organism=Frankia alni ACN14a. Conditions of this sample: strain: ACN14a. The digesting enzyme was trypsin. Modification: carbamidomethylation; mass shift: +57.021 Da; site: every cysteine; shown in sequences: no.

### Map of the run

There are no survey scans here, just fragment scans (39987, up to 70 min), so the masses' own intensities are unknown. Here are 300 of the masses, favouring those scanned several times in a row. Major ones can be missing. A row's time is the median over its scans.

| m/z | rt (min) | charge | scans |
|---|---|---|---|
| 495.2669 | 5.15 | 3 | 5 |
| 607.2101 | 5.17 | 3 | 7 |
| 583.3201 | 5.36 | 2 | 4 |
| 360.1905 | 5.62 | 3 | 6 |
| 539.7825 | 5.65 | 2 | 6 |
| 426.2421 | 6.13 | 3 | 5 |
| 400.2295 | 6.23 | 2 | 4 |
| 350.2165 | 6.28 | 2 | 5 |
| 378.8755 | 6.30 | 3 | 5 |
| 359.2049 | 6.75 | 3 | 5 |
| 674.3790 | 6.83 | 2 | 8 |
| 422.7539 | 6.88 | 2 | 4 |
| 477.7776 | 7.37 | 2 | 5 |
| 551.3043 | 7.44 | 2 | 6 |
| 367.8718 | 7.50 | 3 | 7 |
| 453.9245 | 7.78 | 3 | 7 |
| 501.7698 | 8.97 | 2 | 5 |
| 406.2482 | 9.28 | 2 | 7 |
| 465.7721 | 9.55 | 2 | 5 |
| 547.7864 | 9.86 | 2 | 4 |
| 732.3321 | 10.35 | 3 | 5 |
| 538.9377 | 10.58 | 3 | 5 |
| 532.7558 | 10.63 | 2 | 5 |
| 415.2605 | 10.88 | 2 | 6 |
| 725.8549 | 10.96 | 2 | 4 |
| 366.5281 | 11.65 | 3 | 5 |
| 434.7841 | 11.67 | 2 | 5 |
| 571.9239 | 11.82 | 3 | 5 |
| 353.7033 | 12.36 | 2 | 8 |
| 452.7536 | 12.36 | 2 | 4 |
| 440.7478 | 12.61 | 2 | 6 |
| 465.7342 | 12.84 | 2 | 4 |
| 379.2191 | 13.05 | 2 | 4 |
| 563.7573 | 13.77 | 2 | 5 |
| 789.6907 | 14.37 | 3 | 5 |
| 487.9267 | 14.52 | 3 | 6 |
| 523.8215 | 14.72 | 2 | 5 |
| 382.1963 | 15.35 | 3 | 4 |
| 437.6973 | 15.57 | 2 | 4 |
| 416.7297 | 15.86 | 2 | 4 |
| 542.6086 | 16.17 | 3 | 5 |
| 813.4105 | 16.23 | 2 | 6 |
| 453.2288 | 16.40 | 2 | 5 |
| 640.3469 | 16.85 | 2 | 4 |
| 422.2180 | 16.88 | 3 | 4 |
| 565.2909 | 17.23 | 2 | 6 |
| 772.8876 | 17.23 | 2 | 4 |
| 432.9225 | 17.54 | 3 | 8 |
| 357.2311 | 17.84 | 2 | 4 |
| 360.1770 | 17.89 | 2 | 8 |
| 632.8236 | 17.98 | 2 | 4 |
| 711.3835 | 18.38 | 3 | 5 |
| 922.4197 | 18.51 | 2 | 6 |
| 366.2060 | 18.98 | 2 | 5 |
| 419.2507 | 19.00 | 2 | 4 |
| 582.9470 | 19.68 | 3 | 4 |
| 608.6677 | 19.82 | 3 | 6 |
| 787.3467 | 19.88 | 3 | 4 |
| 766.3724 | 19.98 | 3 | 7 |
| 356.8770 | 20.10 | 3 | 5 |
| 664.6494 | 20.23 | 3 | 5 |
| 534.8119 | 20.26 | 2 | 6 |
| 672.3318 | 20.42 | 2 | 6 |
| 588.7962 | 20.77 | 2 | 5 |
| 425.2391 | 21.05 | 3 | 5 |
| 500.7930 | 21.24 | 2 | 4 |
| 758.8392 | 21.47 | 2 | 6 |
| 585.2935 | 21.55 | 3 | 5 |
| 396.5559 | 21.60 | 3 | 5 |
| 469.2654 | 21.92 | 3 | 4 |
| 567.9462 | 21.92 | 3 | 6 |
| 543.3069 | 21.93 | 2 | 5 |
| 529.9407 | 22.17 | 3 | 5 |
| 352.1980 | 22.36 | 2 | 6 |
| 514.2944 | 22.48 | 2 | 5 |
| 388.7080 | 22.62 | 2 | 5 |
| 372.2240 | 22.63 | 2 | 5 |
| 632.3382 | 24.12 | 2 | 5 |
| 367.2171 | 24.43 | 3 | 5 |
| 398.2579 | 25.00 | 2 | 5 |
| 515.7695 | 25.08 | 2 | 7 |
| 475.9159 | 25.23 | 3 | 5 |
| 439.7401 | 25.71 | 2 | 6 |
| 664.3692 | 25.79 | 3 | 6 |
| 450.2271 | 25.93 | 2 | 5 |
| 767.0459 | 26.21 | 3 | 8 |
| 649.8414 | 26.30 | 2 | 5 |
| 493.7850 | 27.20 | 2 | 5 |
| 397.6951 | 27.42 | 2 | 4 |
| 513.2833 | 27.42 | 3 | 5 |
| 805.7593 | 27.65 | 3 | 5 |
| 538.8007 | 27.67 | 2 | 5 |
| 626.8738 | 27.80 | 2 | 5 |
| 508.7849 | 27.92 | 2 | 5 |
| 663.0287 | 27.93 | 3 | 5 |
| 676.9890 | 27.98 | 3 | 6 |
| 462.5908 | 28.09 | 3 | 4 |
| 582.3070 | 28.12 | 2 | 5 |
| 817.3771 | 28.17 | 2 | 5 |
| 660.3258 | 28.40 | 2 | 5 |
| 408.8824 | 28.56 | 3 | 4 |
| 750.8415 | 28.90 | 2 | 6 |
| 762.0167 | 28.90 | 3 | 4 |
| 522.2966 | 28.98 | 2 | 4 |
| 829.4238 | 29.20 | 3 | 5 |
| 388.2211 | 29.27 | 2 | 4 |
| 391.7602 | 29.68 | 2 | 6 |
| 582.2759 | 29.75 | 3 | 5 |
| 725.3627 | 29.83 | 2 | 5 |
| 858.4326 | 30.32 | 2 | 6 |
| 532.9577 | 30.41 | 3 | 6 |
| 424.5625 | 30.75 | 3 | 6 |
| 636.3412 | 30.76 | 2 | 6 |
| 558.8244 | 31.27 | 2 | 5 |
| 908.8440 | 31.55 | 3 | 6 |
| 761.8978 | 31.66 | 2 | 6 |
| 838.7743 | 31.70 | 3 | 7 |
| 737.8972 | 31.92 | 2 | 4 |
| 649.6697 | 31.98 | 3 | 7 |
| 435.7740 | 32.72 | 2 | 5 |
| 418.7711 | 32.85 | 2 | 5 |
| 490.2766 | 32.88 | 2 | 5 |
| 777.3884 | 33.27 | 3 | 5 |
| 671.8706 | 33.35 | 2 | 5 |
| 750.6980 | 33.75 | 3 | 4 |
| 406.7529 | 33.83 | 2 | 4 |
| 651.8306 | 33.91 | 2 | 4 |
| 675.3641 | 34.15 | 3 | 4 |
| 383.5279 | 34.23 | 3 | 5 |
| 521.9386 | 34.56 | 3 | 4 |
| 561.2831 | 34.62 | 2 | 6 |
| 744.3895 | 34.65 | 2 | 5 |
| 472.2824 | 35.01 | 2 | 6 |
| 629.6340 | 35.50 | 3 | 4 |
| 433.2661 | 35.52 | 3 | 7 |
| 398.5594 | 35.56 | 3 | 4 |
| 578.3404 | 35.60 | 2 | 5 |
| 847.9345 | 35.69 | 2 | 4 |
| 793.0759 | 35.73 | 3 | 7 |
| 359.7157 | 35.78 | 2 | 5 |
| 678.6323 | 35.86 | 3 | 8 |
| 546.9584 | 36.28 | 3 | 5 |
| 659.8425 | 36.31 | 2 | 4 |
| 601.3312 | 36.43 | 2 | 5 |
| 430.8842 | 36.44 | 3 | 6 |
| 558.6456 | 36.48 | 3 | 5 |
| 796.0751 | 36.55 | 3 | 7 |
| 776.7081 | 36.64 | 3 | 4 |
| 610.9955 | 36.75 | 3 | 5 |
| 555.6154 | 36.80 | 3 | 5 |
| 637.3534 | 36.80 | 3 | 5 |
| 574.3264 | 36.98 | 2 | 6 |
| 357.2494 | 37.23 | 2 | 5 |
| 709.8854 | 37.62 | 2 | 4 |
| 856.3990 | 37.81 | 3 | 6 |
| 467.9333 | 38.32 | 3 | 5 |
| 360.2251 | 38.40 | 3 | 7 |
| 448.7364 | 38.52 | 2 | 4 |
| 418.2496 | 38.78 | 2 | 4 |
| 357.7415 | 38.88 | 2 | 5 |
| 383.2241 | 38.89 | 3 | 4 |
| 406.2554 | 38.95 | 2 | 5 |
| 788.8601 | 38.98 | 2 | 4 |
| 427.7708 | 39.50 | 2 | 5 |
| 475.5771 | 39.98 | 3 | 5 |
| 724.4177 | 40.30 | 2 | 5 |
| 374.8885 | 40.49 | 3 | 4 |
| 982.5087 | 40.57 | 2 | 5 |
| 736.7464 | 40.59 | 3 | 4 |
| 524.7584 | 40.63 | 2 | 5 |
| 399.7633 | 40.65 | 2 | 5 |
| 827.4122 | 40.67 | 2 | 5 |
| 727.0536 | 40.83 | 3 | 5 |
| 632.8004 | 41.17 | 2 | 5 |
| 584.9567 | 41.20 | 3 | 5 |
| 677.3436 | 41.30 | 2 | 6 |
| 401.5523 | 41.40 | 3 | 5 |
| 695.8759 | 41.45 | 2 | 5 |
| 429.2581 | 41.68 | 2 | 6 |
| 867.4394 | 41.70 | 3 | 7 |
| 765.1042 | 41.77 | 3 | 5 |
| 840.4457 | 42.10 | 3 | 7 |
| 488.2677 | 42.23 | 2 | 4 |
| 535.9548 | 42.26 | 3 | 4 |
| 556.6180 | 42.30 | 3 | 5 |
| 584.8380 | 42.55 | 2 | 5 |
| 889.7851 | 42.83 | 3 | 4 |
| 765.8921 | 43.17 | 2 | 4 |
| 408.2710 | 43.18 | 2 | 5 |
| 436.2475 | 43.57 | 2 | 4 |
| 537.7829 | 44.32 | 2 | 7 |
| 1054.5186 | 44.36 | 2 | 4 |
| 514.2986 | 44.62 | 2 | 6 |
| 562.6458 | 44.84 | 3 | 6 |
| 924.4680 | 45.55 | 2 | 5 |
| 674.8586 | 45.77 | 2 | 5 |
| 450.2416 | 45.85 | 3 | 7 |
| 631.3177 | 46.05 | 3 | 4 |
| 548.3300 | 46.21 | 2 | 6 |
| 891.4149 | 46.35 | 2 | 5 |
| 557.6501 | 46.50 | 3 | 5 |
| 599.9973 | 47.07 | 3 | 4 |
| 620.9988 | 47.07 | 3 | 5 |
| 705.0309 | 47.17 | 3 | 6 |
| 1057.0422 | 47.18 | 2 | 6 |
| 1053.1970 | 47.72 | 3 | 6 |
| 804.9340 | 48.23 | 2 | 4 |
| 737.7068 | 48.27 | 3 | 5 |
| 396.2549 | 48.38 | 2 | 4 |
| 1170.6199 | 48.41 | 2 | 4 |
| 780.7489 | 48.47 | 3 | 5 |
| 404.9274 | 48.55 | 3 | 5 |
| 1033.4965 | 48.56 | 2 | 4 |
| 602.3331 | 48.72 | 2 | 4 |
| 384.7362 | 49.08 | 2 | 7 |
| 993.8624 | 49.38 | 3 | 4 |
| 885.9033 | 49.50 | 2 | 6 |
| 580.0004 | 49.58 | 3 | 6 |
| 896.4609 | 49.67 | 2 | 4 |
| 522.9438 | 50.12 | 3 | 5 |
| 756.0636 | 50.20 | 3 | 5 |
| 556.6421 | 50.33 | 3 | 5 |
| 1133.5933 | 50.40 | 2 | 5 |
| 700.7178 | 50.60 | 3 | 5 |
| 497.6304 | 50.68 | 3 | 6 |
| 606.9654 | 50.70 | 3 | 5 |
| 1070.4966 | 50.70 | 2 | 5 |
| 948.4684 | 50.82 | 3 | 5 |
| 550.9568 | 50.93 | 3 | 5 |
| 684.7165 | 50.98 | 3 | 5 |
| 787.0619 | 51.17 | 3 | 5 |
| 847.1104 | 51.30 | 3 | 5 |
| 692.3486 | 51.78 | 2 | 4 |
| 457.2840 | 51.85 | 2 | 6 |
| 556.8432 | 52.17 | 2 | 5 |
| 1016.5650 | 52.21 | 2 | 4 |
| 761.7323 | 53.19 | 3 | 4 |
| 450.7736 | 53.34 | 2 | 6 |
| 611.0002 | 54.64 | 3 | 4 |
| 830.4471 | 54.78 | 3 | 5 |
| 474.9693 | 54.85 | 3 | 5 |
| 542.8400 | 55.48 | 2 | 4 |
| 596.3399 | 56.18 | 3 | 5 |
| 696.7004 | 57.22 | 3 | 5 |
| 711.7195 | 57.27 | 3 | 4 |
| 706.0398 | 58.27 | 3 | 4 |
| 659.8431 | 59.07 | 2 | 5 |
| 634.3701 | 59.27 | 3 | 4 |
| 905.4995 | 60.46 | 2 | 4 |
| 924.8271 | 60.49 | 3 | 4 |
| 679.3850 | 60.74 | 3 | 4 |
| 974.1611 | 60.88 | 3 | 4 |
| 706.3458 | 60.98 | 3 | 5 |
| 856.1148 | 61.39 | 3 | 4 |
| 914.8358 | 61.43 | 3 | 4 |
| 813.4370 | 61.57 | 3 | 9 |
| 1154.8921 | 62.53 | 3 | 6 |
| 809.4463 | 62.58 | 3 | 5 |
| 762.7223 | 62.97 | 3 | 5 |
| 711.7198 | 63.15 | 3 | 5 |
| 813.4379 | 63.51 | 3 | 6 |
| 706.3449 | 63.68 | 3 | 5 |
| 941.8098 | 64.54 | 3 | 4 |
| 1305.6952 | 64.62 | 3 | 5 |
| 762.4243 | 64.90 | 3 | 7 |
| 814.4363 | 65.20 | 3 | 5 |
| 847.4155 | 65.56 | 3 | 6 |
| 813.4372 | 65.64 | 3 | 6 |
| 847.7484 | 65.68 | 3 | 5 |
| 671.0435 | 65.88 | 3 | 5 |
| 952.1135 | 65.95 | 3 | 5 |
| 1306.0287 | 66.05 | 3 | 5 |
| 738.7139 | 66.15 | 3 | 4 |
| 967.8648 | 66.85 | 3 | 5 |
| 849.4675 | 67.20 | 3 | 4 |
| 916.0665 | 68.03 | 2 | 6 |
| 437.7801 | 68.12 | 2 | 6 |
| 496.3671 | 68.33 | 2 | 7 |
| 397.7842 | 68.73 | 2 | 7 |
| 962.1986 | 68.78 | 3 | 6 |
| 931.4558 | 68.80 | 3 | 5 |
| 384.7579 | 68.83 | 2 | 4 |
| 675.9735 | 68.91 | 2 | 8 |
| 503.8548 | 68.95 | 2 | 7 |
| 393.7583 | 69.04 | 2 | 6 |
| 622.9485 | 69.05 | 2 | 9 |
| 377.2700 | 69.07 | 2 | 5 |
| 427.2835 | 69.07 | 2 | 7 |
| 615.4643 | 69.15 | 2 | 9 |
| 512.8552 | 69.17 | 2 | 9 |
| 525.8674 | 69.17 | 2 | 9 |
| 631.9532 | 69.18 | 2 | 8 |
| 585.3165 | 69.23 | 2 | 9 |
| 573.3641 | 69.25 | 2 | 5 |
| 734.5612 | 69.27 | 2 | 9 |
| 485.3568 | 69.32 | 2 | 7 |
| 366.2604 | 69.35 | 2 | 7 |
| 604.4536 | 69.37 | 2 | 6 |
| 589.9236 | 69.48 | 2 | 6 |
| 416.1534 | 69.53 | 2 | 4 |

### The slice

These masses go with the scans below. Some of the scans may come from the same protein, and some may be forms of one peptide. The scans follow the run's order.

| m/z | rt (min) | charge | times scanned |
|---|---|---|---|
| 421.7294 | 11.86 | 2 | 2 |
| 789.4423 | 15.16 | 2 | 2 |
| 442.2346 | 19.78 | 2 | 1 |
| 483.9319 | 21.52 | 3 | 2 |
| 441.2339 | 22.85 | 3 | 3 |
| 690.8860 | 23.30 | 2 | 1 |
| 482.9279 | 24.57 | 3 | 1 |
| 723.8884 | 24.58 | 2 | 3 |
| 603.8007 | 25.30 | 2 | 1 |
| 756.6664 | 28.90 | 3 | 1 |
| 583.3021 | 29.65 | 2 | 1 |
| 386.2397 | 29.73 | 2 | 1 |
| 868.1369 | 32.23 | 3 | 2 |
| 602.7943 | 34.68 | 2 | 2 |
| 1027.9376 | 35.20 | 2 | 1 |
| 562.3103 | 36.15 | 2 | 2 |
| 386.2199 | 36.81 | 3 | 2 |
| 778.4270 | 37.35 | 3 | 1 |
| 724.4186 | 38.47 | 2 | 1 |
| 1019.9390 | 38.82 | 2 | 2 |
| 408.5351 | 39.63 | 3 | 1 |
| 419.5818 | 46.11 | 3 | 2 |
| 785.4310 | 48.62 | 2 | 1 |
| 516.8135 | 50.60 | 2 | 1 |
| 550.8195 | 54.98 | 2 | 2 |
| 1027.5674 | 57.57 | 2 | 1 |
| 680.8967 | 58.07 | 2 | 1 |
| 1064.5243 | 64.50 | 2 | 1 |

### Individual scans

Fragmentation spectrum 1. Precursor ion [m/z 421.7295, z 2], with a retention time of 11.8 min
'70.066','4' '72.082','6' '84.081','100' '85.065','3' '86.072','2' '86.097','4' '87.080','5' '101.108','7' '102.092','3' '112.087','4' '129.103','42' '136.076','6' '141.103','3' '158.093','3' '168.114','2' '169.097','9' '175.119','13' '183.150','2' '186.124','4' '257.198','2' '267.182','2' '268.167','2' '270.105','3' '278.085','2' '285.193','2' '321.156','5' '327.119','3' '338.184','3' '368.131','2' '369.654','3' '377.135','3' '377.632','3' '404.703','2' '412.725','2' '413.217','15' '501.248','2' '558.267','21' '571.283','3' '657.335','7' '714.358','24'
Rank 1: KGVGYYR
Probability correct: 99%
Protein: ATP synthase gamma chain (atpG, Q0RDB3)
Fragment assignments:
mz,ion
72.082,immonium V
84.081,immonium K-NH3
101.108,a1
112.087,immonium R-NH3
136.076,immonium Y
158.093,y1-NH3
168.114,b2-H2O
169.097,b2-NH3
175.119,y1
186.124,b2
257.198,a3
267.182,b3-H2O
268.167,b3-NH3
285.193,b3
321.156,y2-NH3
338.184,y2
412.725,precursor-H2O²⁺
413.217,precursor-NH3²⁺
501.248,y3
558.267,y4
657.335,y5
714.358,y6

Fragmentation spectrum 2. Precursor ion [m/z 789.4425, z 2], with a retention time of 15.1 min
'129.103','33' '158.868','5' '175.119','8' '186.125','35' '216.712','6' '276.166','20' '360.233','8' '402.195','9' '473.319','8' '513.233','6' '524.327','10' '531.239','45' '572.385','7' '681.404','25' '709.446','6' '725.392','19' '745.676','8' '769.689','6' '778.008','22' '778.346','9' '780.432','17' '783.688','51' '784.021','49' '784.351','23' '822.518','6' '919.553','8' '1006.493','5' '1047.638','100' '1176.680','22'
Rank 1: SEGKEPQLHVIGRK
Probability correct: 99%
Protein: ATP synthase gamma chain (atpG, Q0RDB3)
Fragment assignments:
mz,ion
129.103,y1-H2O
186.125,int(GK)
360.233,y3
402.195,b4
473.319,y4
513.233,b5-H2O
524.327,y9²⁺
531.239,b5
572.385,y5
681.404,y12²⁺
709.446,y6
780.432,precursor-H2O²⁺
822.518,y7
1006.493,b9
1047.638,y9
1176.680,y10

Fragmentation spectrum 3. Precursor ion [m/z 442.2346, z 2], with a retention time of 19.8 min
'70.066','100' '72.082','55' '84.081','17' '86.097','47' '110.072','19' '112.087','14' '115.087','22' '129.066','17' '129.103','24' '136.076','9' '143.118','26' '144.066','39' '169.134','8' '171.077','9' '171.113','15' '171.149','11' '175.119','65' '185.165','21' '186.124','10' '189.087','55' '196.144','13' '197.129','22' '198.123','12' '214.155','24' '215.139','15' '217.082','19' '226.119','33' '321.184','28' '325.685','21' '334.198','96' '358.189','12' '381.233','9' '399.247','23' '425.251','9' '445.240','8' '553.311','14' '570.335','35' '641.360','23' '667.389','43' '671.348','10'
Rank 1: DTPQGPIR
Probability correct: 90%
Protein: Squalene--hopene cyclase (shc1, Q0RQT3)
Fragment assignments:
mz,ion
70.066,immonium P
86.097,immonium L/I
112.087,immonium R-NH3
175.119,y1
189.087,a2
198.123,int(PQ-CO)
217.082,b2
226.119,int(PQ)
325.685,y6-NH3²⁺
334.198,y6²⁺
425.251,y4-NH3
553.311,y5-NH3
570.335,y5
667.389,y6

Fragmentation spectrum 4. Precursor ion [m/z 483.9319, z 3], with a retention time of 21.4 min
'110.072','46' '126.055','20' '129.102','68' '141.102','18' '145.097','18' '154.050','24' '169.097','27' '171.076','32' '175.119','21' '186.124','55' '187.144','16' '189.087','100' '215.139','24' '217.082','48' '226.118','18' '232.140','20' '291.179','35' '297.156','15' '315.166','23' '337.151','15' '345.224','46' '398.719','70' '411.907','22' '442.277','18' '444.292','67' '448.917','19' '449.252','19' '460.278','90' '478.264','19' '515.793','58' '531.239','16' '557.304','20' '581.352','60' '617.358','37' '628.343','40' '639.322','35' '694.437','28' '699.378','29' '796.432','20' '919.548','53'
Against scan 2, the neutral mass is about 128.10 Da lighter. Recurring here: scan 2's b5. Shifted by that mass: that scan's y3 to 232.140 (y2 here), y4 to 345.224 (y3 here), y5 to 444.292 (y4 here), y6 to 581.352 (y5 here), y7 to 694.437 (y6 here).
Rank 1: SEGKEPQLHVIGR
Probability correct: 99%
Protein: ATP synthase gamma chain (atpG, Q0RDB3)
Fragment assignments:
mz,ion
110.072,immonium H
175.119,y1
186.124,int(GK)
189.087,a2
217.082,b2
226.118,int(PQ)
232.140,y2
291.179,y5²⁺
297.156,int(EGK-H2O)
315.166,int(EGK)
345.224,y3
411.907,y11³⁺
444.292,y4
460.278,y8²⁺
515.793,y9-H2O²⁺
531.239,b5
581.352,y5
617.358,y11²⁺
694.437,y6
919.548,y8

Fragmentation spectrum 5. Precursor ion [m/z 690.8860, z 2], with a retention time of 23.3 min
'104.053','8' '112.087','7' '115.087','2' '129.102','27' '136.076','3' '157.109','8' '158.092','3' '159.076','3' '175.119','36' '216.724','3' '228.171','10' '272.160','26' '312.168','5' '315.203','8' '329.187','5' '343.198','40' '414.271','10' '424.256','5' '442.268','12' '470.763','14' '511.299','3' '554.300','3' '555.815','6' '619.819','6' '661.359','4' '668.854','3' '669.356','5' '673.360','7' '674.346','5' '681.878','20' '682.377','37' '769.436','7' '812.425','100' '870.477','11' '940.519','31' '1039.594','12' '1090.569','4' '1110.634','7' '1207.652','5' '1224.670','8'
Rank 1: RPSGIPVTVNGQR
Probability correct: 75%
Alternative assignments: anything else - 25%
Protein: Multi-ubiquitin domain-containing protein (FRAAL4989, Q0RFW0), if the peptide is right
Fragment assignments:
mz,ion
112.087,immonium R-NH3
157.109,y1-H2O
158.092,y1-NH3
175.119,y1
511.299,b5
681.878,precursor-H2O²⁺
682.377,precursor-NH3²⁺
870.477,y8
1207.652,y12-NH3
1224.670,y12
Another precursor seems to contribute: TGLAVKPNTPVER [z=2] - b2 159.076, b3 272.160, b4 343.198, b5 442.268, y7 812.425, y8 940.519, y9 1039.594, y10 1110.634

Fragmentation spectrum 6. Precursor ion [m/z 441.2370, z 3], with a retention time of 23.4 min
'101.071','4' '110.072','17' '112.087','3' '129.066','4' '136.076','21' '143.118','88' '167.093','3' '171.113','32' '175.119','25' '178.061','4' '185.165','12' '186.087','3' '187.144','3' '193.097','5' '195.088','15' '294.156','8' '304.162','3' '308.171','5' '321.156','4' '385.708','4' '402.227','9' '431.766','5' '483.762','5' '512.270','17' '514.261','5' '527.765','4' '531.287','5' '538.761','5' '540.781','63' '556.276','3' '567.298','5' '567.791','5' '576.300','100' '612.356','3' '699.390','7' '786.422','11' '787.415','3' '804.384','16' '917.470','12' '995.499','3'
Rank 1: GLAGGYSSNALRR
Probability correct: 99%
Protein: ATP synthase gamma chain (atpG, Q0RDB3)
Fragment assignments:
mz,ion
101.071,int(AG-CO)
112.087,immonium R-NH3
129.066,int(AG)
136.076,immonium Y
143.118,a2
171.113,b2
175.119,y1
186.087,int(NA)
402.227,y7²⁺
483.762,y8²⁺
512.270,y9²⁺
540.781,y10²⁺
567.298,y11-H2O²⁺
567.791,y11-NH3²⁺
576.300,y11²⁺
612.356,y5-NH3
699.390,y6-NH3
786.422,y7-NH3

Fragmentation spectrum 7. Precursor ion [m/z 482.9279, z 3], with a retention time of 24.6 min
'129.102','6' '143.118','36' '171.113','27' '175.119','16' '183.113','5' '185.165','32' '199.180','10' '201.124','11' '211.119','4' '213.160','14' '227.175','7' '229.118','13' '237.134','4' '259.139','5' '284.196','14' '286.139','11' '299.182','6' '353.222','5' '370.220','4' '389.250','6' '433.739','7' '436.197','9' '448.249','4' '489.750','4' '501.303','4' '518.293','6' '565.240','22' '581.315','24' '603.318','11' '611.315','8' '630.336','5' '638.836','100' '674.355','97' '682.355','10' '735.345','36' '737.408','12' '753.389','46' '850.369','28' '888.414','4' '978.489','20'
Rank 1: VAAARPYAEEITR
Probability correct: 99%
Protein: ATP synthase gamma chain (atpG, Q0RDB3)
Fragment assignments:
mz,ion
143.118,a2
171.113,b2
175.119,y1
259.139,y2-NH3
299.182,int(AAR)
370.220,int(AAAR)
389.250,y3
489.750,y8²⁺
518.293,y4
603.318,y10²⁺
638.836,y11²⁺
674.355,y12²⁺
978.489,y8

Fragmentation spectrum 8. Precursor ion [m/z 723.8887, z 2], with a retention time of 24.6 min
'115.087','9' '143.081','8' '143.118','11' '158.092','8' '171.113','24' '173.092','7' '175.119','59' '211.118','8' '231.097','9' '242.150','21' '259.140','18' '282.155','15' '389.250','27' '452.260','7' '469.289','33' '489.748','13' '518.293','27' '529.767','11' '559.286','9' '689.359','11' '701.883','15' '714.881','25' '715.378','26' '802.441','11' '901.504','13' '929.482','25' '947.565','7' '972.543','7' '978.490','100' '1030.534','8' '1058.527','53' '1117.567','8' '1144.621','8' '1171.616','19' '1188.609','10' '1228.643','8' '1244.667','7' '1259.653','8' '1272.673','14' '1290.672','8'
Same neutral mass as scan 7, in a different charge state and at about the same time. Recurring here: scan 7's b2, y1, y3, y4, y8 and y8²⁺.
Rank 1: VAAARPYAEEITR
Probability correct: 99%
Protein: ATP synthase gamma chain (atpG, Q0RDB3)
Fragment assignments:
mz,ion
115.087,int(AA-CO)
143.081,int(AA)
143.118,a2
158.092,y1-NH3
171.113,b2
175.119,y1
242.150,b3
259.140,y2-NH3
389.250,y3
452.260,b5-NH3
469.289,b5
489.748,y8²⁺
518.293,y4
529.767,b10²⁺
559.286,y9-NH3²⁺
714.881,precursor-H2O²⁺
715.378,precursor-NH3²⁺
929.482,b9
978.490,y8
1030.534,a10
1058.527,b10
1117.567,y9-NH3
1171.616,b11
1188.609,y10-NH3

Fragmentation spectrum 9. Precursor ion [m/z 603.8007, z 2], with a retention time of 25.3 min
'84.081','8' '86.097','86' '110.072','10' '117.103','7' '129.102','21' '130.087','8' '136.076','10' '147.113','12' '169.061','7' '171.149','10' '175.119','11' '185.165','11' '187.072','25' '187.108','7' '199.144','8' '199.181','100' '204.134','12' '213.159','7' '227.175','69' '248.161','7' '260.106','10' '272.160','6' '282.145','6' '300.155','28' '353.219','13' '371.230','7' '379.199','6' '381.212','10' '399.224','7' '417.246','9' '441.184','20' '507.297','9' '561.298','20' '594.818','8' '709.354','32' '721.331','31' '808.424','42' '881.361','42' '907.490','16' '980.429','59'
Rank 1: IIVCCGSGGVGK
Probability correct: 99%
Protein: Anion-transporting ATPase (FRAAL6549, Q0RBL2)
Fragment assignments:
mz,ion
84.081,immonium K-NH3
86.097,immonium L/I
129.102,y1-H2O
130.087,y1-NH3
147.113,y1
185.165,int(IV-CO)
187.108,y2-NH3
199.181,a2
204.134,y2
213.159,int(IV)
227.175,b2
260.106,int(VC)
417.246,y5
441.184,y9²⁺
561.298,y7
721.331,y8
881.361,y9
980.429,y10
Another precursor seems to contribute: EGLVVSDKMTK [z=2] - b2 187.072, y2 248.161, b3 300.155, y3 379.199, b4 399.224, y4 507.297, y6 709.354, y7 808.424, y8 907.490

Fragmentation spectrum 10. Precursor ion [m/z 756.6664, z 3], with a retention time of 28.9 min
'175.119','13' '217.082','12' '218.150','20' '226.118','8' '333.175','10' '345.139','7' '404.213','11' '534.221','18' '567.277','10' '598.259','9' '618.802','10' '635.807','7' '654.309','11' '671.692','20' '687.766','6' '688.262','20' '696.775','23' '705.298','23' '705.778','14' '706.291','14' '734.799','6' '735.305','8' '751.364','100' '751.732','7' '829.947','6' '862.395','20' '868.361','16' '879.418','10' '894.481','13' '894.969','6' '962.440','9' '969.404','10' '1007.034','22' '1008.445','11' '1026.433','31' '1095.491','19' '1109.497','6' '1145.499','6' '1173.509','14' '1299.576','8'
Rank 1: GRAM[Oxidation]SGEYTGFSEQPSYADAK
Probability correct: 99%
Protein: ATP synthase gamma chain (atpG, Q0RDB3)
Fragment assignments:
mz,ion
217.082,int(SE)
218.150,y2
226.118,int(QP)
333.175,y3
345.139,int(SEQ)
404.213,y4
534.221,int(PSYAD)
567.277,y5
654.309,y6
688.262,b7-NH3
705.298,b7
751.364,y7
862.395,y8-NH3
868.361,b8
879.418,y8
969.404,b9
1008.445,y9
1026.433,b10
1095.491,y10
1109.497,b11-CH4SO
1145.499,a11
1173.509,b11
1299.576,y12

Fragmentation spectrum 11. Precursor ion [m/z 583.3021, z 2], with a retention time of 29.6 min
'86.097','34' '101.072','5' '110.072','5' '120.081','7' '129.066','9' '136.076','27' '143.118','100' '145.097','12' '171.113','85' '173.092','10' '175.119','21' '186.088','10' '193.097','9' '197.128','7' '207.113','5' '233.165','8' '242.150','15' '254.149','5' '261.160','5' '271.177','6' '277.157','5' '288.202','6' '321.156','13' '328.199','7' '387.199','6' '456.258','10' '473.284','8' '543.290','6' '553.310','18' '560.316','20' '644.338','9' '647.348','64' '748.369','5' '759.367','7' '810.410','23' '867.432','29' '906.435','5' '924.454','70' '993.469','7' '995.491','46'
Rank 1: GLAGGYSSNALR
Probability correct: 99%
Protein: ATP synthase gamma chain (atpG, Q0RDB3)
Fragment assignments:
mz,ion
86.097,immonium L/I
101.072,int(AG-CO)
129.066,int(AG)
136.076,immonium Y
143.118,a2
171.113,b2
175.119,y1
186.088,int(NA)
242.150,b3
271.177,y2-NH3
288.202,y2
456.258,y4-NH3
473.284,y4
543.290,y5-NH3
560.316,y5
647.348,y6
810.410,y7
867.432,y8
906.435,y9-H2O
924.454,y9
995.491,y10

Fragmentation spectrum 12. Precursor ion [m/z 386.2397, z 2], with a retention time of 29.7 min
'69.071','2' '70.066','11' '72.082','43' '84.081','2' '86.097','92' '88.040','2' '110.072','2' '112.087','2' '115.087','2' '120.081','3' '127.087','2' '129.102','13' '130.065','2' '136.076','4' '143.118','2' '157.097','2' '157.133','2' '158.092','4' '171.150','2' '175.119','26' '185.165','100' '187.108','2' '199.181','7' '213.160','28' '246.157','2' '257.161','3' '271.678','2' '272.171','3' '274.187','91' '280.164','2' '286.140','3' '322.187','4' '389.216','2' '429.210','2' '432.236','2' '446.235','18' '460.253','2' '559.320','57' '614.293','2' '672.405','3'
Rank 1: VIIGDVR
Probability correct: 99%
Protein: Integral membrane protein (FRAAL0362, Q0RTR0)
Fragment assignments:
mz,ion
72.082,immonium V
86.097,immonium L/I
88.040,immonium D
112.087,immonium R-NH3
158.092,y1-NH3
175.119,y1
185.165,a2
213.160,b2
257.161,y2-NH3
274.187,y2
280.164,y5²⁺
286.140,int(IGD)
389.216,y3
429.210,y4-NH3
446.235,y4
559.320,y5
672.405,y6

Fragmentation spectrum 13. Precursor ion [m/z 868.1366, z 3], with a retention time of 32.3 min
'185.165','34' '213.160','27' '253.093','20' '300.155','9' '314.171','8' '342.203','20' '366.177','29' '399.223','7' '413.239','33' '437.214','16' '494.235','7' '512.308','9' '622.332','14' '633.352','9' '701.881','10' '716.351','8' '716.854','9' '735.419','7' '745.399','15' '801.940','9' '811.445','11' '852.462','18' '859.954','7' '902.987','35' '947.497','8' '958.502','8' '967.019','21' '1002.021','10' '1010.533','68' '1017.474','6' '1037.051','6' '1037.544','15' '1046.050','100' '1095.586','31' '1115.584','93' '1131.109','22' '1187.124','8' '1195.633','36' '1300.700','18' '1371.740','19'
Rank 1: VIEAVASQTTISHPLTTERPQPAR
Probability correct: 99%
Protein: ATP synthase gamma chain (atpG, Q0RDB3)
Fragment assignments:
mz,ion
185.165,a2
213.160,b2
300.155,int(EAV)
314.171,int(IEA)
342.203,b3
413.239,b4
512.308,b5
633.352,y11²⁺
701.881,y12²⁺
745.399,y13²⁺
801.940,y14²⁺
852.462,y15²⁺
902.987,y16²⁺
958.502,y17-NH3²⁺
967.019,y17²⁺
1002.021,y18-NH3²⁺
1010.533,y18²⁺
1037.051,y19-H2O²⁺
1037.544,y9-H2O
1046.050,y19²⁺
1095.586,y20²⁺
1131.109,y21²⁺
1195.633,y22²⁺

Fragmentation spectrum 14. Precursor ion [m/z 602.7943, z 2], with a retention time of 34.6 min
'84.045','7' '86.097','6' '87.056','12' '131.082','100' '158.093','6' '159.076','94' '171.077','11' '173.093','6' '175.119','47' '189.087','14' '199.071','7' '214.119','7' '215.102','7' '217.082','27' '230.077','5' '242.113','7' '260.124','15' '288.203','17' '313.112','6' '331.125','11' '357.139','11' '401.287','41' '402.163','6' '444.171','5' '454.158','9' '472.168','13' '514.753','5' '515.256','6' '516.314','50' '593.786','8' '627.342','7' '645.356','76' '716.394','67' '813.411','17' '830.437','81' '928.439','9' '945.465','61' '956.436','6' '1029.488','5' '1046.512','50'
Rank 1: SATDNAEDLIR
Probability correct: 99%
Protein: ATP synthase gamma chain (atpG, Q0RDB3)
Fragment assignments:
mz,ion
84.045,immonium E-H2O
86.097,immonium L/I
87.056,immonium N
131.082,a2
158.093,y1-NH3
159.076,b2
173.093,int(AT)
175.119,y1
189.087,int(TD-CO)
199.071,int(TD-H2O)
217.082,int(TD)
230.077,int(DN)
242.113,b3-H2O
260.124,b3
288.203,y2
313.112,int(TDN-H2O)
331.125,int(TDN)
357.139,b4-H2O
401.287,y3
402.163,int(ATDN)
472.168,b5-NH3
514.753,y9-H2O²⁺
515.256,y9-H2O²⁺ 13C
516.314,y4
593.786,precursor-H2O²⁺
627.342,y5-H2O
645.356,y5
716.394,y6
813.411,y7-NH3
830.437,y7
928.439,y8-NH3
945.465,y8
1029.488,y9-NH3
1046.512,y9

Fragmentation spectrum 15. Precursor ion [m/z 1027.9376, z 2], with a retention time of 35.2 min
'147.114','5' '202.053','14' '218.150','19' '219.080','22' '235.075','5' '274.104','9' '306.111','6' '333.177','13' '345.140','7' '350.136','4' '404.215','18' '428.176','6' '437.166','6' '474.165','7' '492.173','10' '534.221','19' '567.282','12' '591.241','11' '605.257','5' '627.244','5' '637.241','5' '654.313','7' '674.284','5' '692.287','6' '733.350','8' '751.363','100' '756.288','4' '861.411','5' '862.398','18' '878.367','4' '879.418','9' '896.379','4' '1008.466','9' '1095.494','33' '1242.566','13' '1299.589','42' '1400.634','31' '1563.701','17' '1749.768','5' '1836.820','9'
Against scan 10, the neutral mass is about 213.12 Da lighter. Recurring here: scan 10's y4, y5, y6, y7, y8, y9, y10 and y12. Shifted by that mass: scan 10's b7 to 492.173 (b5 here), b9 to 756.288 (b7 here).
Rank 1: AM[Oxidation]SGEYTGFSEQPSYADAK
Probability correct: 99%
Protein: ATP synthase gamma chain (atpG, Q0RDB3)
Fragment assignments:
mz,ion
147.114,y1
218.150,y2
219.080,b2
235.075,int(M[Oxidation]S)
274.104,int(SGE)
306.111,b3
333.177,y3
345.140,int(SEQ)
350.136,int(GEY)
404.215,y4
428.176,b5-CH4SO
437.166,int(SGEY)
474.165,b5-H2O
492.173,b5
534.221,int(PSYAD)
567.282,y5
591.241,b6-CH4SO
605.257,int(PSYADA)
654.313,y6
692.287,b7-CH4SO
733.350,y7-H2O
751.363,y7
756.288,b7
861.411,y8-H2O
862.398,y8-NH3
879.418,y8
896.379,b9-CH4SO
1008.466,y9
1095.494,y10
1242.566,y11
1299.589,y12
1400.634,y13
1563.701,y14
1749.768,y16

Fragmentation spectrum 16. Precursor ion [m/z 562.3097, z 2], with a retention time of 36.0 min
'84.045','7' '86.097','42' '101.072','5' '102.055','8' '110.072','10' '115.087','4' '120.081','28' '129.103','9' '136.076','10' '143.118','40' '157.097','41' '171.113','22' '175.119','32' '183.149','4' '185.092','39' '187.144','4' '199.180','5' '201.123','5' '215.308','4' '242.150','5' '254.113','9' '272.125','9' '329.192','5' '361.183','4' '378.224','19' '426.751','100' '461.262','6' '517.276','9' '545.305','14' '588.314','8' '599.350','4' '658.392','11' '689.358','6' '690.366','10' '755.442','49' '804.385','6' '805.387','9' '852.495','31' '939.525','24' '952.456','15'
Rank 1: SPSPPLGLAER
Probability correct: 99%
Protein: Integral membrane protein (FRAAL0362, Q0RTR0)
Fragment assignments:
mz,ion
84.045,immonium E-H2O
86.097,immonium L/I
102.055,immonium E
143.118,int(LG-CO)
157.097,a2
171.113,int(LG)
175.119,y1
185.092,b2
242.150,int(GLA)
254.113,b3-H2O
272.125,b3
378.224,y7²⁺
426.751,y8²⁺
461.262,y9-H2O²⁺
545.305,y5
658.392,y6
755.442,y7
852.495,y8
939.525,y9

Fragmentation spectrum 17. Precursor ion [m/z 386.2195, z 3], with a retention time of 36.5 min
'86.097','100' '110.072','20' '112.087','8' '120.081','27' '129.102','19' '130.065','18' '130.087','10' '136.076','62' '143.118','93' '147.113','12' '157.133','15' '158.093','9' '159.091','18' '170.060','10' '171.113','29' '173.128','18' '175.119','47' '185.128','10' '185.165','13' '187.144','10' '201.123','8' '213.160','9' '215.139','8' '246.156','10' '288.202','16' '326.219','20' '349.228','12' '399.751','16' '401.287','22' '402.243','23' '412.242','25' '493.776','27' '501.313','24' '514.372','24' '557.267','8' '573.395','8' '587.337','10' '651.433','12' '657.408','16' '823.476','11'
Rank 1: AVYGDHLLLR
Probability correct: 99%
Protein: HD Cas3-type domain-containing protein (FRAAL0452, Q0RTH1)
Fragment assignments:
mz,ion
86.097,immonium L/I
110.072,immonium H
112.087,immonium R-NH3
136.076,immonium Y
143.118,a2
158.093,y1-NH3
171.113,b2
175.119,y1
288.202,y2
326.219,y5²⁺
401.287,y3
412.242,y7²⁺
493.776,y8²⁺
514.372,y4
651.433,y5
823.476,y7

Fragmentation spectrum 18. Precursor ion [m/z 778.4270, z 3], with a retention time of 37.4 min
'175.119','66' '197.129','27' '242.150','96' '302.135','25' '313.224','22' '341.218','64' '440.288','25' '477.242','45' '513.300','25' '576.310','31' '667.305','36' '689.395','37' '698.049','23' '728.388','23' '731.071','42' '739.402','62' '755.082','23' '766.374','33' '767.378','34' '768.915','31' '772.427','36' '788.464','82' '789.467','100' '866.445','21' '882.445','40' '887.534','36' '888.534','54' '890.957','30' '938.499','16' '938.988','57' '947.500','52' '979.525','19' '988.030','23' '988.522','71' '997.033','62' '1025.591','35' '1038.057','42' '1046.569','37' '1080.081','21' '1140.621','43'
Rank 1: AAVVVITSDRGLAGGYSSNALRR
Probability correct: 90%
Protein: ATP synthase gamma chain (atpG, Q0RDB3)
Fragment assignments:
mz,ion
175.119,y1
242.150,b3
313.224,a4
341.218,b4
440.288,b5
698.049,y20³⁺
731.071,y21³⁺
739.402,y14²⁺
772.427,precursor-H2O³⁺
882.445,y17-NH3²⁺
890.957,y17²⁺
938.499,y18-H2O²⁺
938.988,y18-NH3²⁺
947.500,y18²⁺
988.030,y19-H2O²⁺
988.522,y19-NH3²⁺
997.033,y19²⁺
1038.057,y20-NH3²⁺
1046.569,y20²⁺
1080.081,b22²⁺
Another precursor seems to contribute: VSDIDHVVLVGGSTR [z=2] - b3 302.135, y5 477.242, y6 576.310, b6 667.305, y7 689.395, b7 766.374, y8 788.464, y9 887.534

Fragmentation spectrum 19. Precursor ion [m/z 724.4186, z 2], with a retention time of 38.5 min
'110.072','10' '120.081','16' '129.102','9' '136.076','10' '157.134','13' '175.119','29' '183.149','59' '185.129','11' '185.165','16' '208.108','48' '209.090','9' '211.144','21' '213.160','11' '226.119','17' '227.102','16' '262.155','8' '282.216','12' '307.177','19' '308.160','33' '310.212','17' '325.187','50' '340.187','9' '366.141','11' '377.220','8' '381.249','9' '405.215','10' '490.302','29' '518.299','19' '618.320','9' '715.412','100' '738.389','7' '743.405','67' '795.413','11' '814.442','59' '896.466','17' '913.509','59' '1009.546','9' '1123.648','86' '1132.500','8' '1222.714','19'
Rank 1: QPVPIVAPTTPTAR
Probability correct: 90%
Protein: Integral membrane protein (FRAAL0362, Q0RTR0)
Fragment assignments:
mz,ion
175.119,y1
183.149,int(PI-CO)
208.108,b2-H2O
209.090,b2-NH3
211.144,int(PI)
226.119,b2
307.177,b3-H2O
308.160,b3-NH3
325.187,b3
381.249,int(PIVA)
405.215,b4-NH3
518.299,b5-NH3
715.412,precursor-H2O²⁺
743.405,y7
814.442,y8
913.509,y9
1123.648,y11
1222.714,y12
Another precursor seems to contribute: IVPELTGPNSPAPR [z=2] - b2 213.160, b3 310.212, y7 738.389, y8 795.413, y10 1009.546

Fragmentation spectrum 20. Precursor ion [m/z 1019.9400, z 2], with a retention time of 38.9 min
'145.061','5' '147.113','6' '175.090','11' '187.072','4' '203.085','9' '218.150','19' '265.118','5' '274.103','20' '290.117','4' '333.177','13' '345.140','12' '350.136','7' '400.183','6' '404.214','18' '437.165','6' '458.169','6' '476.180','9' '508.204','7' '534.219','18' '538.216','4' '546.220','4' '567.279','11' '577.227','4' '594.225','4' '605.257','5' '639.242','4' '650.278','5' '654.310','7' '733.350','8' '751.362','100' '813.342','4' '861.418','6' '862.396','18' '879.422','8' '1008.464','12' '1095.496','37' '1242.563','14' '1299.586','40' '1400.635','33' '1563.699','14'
Compared with scan 15, the neutral mass is about 16.00 Da lighter. The peaks in common include scan 15's y7, y8, y9, y10, y11, y12, y13 and y14. Moved by the same mass: that scan's b2 to 203.085, b3 to 290.117, b5 to 476.180.
Rank 1: AMSGEYTGFSEQPSYADAK
Probability correct: 99%
Protein: ATP synthase gamma chain (atpG, Q0RDB3)
Fragment assignments:
mz,ion
145.061,int(SG)
147.113,y1
175.090,a2
187.072,int(GE)
203.085,b2
218.150,y2
265.118,int(YT)
274.103,int(SGE)
290.117,b3
333.177,y3
345.140,int(SEQ)
350.136,int(GEY)
404.214,y4
437.165,int(SGEY)
458.169,b5-H2O
476.180,b5
534.219,int(PSYAD)
567.279,y5
605.257,int(PSYADA)
639.242,b6
654.310,y6
733.350,y7-H2O
751.362,y7
861.418,y8-H2O
862.396,y8-NH3
879.422,y8
1008.464,y9
1095.496,y10
1242.563,y11
1299.586,y12
1400.635,y13
1563.699,y14

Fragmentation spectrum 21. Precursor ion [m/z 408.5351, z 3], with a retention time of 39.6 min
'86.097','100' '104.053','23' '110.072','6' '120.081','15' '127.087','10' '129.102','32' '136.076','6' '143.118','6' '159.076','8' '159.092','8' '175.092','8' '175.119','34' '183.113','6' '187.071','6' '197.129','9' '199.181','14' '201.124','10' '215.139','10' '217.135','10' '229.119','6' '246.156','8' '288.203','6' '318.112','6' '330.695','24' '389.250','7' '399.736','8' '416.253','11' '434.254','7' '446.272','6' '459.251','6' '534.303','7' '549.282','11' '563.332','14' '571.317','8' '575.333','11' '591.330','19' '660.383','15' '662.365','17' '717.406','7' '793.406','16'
Rank 1: LDAMMLDMKR
Probability correct: 99%
Protein: Anion-transporting ATPase (FRAAL6549, Q0RBL2)
Fragment assignments:
mz,ion
86.097,immonium L/I
104.053,immonium M
159.076,int(DA-CO)
175.119,y1
187.071,int(DA)
201.124,a2
229.119,b2
318.112,int(DAM)
434.254,y3
549.282,y4
662.365,y5
793.406,y6

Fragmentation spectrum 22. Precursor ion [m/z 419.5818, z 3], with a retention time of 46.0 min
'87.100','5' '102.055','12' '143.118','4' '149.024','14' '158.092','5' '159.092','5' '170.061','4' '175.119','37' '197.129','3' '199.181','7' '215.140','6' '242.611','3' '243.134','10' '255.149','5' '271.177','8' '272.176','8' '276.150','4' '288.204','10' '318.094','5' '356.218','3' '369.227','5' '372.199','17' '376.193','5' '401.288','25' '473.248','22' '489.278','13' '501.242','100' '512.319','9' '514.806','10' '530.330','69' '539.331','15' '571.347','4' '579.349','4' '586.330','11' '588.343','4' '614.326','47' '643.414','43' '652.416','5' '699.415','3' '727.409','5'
Rank 1: RTNELIELLR
Probability correct: 99%
Protein: ATP synthase gamma chain (atpG, Q0RDB3)
Fragment assignments:
mz,ion
102.055,immonium E
158.092,y1-NH3
175.119,y1
215.140,int(EL-CO)
242.611,b4-NH3²⁺
243.134,int(EL)
271.177,y2-NH3
288.204,y2
356.218,int(ELI)
372.199,b3
401.288,y3
473.248,a4
501.242,b4
512.319,y4-H2O
530.330,y4
586.330,a5
614.326,b5
643.414,y5
699.415,a6
727.409,b6
Another precursor seems to contribute: DSDLQIVISNR [z=3] - b3 318.094, y3 376.193, y4 489.278, y5 588.343

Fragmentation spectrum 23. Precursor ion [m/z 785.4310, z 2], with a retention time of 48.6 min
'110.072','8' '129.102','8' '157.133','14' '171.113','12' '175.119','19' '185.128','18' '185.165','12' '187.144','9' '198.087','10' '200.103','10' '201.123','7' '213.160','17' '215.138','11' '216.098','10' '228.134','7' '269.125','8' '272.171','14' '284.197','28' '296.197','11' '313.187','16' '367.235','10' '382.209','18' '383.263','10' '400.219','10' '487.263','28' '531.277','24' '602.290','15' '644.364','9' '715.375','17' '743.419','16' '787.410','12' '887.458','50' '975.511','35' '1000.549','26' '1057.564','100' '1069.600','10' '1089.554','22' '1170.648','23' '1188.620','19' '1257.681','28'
Rank 1: LAQSLGLTALDNTPR
Probability correct: 99%
Protein: Anion-transporting ATPase (FRAAL6549, Q0RBL2)
Fragment assignments:
mz,ion
157.133,a2
171.113,int(LG)
175.119,y1
185.128,b2
187.144,int(LT-CO)
198.087,int(QS-H2O)
200.103,int(AQ)
201.123,int(SL)
215.138,int(LT)
216.098,int(QS)
272.171,y2
284.197,int(LGL)
313.187,b3
382.209,b4-H2O
400.219,b4
487.263,y4
602.290,y5
715.375,y6
887.458,y8
1000.549,y9
1057.564,y10
1170.648,y11
1257.681,y12

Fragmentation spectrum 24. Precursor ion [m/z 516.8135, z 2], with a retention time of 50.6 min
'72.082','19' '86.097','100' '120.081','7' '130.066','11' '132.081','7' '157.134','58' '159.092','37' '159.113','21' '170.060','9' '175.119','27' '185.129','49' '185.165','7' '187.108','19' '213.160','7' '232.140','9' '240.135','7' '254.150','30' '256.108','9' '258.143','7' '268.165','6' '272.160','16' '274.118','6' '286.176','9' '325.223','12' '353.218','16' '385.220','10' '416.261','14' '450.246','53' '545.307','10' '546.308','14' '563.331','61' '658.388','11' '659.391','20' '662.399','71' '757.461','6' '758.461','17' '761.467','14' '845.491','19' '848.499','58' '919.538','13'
Rank 1: LASVVLGAFR
Probability correct: 99%
Protein: Integral membrane protein (FRAAL0362, Q0RTR0)
Fragment assignments:
mz,ion
72.082,immonium V
86.097,immonium L/I
120.081,immonium F
157.134,a2
159.113,int(SV-CO)
175.119,y1
185.129,b2
185.165,int(VL-CO)
187.108,int(SV)
213.160,int(VL)
240.135,int(ASV-H2O)
254.150,b3-H2O
258.143,int(ASV)
268.165,int(SVV-H2O)
272.160,b3
286.176,int(SVV)
353.218,b4-H2O
450.246,y4
546.308,y5-NH3
563.331,y5
662.399,y6
761.467,y7
848.499,y8
919.538,y9
Another precursor seems to contribute: WSVLEAGLR [z=2] - b2 274.118, y4 416.261, y5 545.307, y6 658.388, y7 757.461

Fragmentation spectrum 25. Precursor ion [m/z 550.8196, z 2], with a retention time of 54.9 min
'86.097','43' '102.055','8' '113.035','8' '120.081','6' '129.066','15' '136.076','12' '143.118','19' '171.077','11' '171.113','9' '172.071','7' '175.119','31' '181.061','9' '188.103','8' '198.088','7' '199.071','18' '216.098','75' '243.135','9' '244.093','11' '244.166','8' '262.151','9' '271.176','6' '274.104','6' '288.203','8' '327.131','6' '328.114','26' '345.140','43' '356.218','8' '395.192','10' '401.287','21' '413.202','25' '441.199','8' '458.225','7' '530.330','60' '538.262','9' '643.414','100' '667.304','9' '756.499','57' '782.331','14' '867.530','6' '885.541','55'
Against scan 22, this peptide measures about 156.10 Da lighter. Shared peaks include that scan's y1, y2, y3, y4 and y5. Shifted by that mass: that scan's b3 to 216.098 (b2 here), b4 to 345.140 (b3 here), b5 to 458.225 (b4 here).
Rank 1: TNELIELLR
Probability correct: 99%
Protein: ATP synthase gamma chain (atpG, Q0RDB3)
Fragment assignments:
mz,ion
86.097,immonium L/I
102.055,immonium E
175.119,y1
188.103,a2
198.088,b2-H2O
199.071,b2-NH3
216.098,b2
243.135,int(EL)
244.093,int(NE)
271.176,y2-NH3
288.203,y2
327.131,b3-H2O
328.114,b3-NH3
345.140,b3
356.218,int(ELI)
401.287,y3
441.199,b4-NH3
458.225,b4
530.330,y4
643.414,y5
756.499,y6
867.530,y7-H2O
885.541,y7

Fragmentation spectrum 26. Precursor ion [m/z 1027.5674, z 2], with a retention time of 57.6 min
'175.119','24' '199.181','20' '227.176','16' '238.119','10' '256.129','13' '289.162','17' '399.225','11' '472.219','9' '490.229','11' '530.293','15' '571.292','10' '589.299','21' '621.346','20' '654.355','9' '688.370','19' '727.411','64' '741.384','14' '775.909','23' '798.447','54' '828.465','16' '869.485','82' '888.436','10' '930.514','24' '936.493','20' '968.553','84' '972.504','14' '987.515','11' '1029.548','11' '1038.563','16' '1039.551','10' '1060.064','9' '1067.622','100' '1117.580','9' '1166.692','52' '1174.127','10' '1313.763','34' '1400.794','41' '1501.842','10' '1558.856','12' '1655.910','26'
Rank 1: LLGDPGTSFVVVAAPEAAALR
Probability correct: 99%
Protein: Anion-transporting ATPase (FRAAL6549, Q0RBL2)
Fragment assignments:
mz,ion
175.119,y1
199.181,a2
227.176,b2
238.119,int(PGT-H2O)
256.129,int(PGT)
399.225,b4
490.229,int(PGTSF)
589.299,int(PGTSFV)
727.411,y7
741.384,b8
798.447,y8
828.465,y17²⁺
869.485,y9
968.553,y10
987.515,b10
1067.622,y11
1166.692,y12
1313.763,y13
1400.794,y14
1501.842,y15
1558.856,y16
1655.910,y17

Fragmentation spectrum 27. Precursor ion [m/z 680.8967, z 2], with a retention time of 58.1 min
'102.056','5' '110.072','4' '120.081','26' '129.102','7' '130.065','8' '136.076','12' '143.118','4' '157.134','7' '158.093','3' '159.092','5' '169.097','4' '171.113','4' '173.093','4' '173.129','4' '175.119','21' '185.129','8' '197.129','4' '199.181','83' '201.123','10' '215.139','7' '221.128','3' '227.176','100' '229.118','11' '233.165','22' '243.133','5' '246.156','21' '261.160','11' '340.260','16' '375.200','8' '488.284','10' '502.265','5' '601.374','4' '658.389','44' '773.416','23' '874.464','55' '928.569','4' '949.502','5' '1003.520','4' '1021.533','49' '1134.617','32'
Rank 1: LLLFTDGLIEAR
Probability correct: 99%
Protein: Integral membrane protein (FRAAL0362, Q0RTR0)
Fragment assignments:
mz,ion
102.056,immonium E
120.081,immonium F
143.118,int(GL-CO)
158.093,y1-NH3
171.113,int(GL)
175.119,y1
199.181,a2
215.139,int(IE-CO)
227.176,b2
233.165,int(LF-CO)
243.133,int(IE)
246.156,y2
261.160,int(LF)
340.260,b3
375.200,y3
488.284,y4
502.265,y9-H2O²⁺
601.374,y5
658.389,y6
773.416,y7
874.464,y8
1003.520,y9-H2O
1021.533,y9
1134.617,y10

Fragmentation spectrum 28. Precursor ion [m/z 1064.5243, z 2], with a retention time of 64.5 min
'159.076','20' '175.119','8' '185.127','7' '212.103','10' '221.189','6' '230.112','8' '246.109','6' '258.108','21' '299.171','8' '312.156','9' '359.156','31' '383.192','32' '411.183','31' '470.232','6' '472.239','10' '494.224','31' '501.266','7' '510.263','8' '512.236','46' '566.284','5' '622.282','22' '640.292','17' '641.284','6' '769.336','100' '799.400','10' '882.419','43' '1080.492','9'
Rank 1: [Gln->pyro-Glu]-QDAITQEISEIVGGANALASAS
Probability correct: 60%
Alternative assignments: anything else - 40%
Protein: ATP synthase gamma chain (atpG, Q0RDB3), if the peptide is right
Fragment assignments:
mz,ion
159.076,y2-H2O
185.127,int(AI)
212.103,int(TQ-H2O)
230.112,int(TQ)
246.109,y3-H2O
258.108,int(QE)
299.171,int(NAL)
359.156,int(TQE)
383.192,a4
411.183,b4
472.239,int(ITQE)
494.224,b5-H2O
501.266,y6-H2O
512.236,b5
622.282,b6-H2O
640.292,b6
769.336,b7
882.419,b8
1080.492,b10-H2O

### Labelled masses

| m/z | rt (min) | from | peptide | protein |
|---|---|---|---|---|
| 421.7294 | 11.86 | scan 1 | KGVGYYR | atpG |
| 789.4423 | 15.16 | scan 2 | SEGKEPQLHVIGRK | atpG |
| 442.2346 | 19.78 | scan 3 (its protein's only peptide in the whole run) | DTPQGPIR | shc1 (rests on one peptide) |
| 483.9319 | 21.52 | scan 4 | SEGKEPQLHVIGR | atpG |
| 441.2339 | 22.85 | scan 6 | GLAGGYSSNALRR | atpG |
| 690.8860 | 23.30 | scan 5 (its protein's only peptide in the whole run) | RPSGIPVTVNGQR (uncertain) | Multi-ubiquitin domain-containing protein (Q0RFW0), if the peptide is right (rests on one peptide) |
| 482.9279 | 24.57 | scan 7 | VAAARPYAEEITR | atpG |
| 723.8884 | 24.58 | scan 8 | VAAARPYAEEITR | atpG |
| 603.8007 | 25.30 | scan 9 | IIVCCGSGGVGK | Anion-transporting ATPase (Q0RBL2) |
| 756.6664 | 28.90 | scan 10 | GRAM[Oxidation]SGEYTGFSEQPSYADAK | atpG |
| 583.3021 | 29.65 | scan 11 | GLAGGYSSNALR | atpG |
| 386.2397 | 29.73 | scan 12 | VIIGDVR | Integral membrane protein (Q0RTR0) |
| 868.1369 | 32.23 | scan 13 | VIEAVASQTTISHPLTTERPQPAR | atpG |
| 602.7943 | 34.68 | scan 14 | SATDNAEDLIR | atpG |
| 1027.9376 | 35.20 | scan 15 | AM[Oxidation]SGEYTGFSEQPSYADAK | atpG |
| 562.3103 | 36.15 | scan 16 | SPSPPLGLAER | Integral membrane protein (Q0RTR0) |
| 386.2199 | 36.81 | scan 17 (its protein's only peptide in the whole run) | AVYGDHLLLR | HD Cas3-type domain-containing protein (Q0RTH1) (rests on one peptide) |
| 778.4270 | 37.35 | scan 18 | AAVVVITSDRGLAGGYSSNALRR | atpG |
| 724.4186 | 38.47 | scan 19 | QPVPIVAPTTPTAR | Integral membrane protein (Q0RTR0) |
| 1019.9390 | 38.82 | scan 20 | AMSGEYTGFSEQPSYADAK | atpG |
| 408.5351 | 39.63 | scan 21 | LDAMMLDMKR | Anion-transporting ATPase (Q0RBL2) |
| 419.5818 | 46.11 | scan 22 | RTNELIELLR | atpG |
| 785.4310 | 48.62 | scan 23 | LAQSLGLTALDNTPR | Anion-transporting ATPase (Q0RBL2) |
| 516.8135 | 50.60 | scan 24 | LASVVLGAFR | Integral membrane protein (Q0RTR0) |
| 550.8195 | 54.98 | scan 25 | TNELIELLR | atpG |
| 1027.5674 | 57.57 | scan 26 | LLGDPGTSFVVVAAPEAAALR | Anion-transporting ATPase (Q0RBL2) |
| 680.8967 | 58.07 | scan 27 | LLLFTDGLIEAR | Integral membrane protein (Q0RTR0) |
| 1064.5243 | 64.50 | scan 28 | [Gln->pyro-Glu]-QDAITQEISEIVGGANALASAS (uncertain) | atpG, if the peptide is right |

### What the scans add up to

- Scans 1, 2, 4, 6, 7, 8, 10, 11, 13, 14, 15, 18, 20, 22 and 25: 13 peptides of ATP synthase gamma chain (atpG, Q0RDB3). These scans cover residues 16-104, 107-127 and 232-242 of its 274 residues. Scan 28 may belong here too.
- Scans 9, 21, 23 and 26: 4 peptides of Anion-transporting ATPase (FRAAL6549, Q0RBL2). These scans cover residues 114-125, 154-168, 181-190 and 339-359 of its 478 residues.
- Scans 12, 16, 19, 24 and 27: 5 peptides of Integral membrane protein (FRAAL0362, Q0RTR0). These scans cover residues 177-183, 192-201, 269-279, 293-304 and 356-369 of its 373 residues.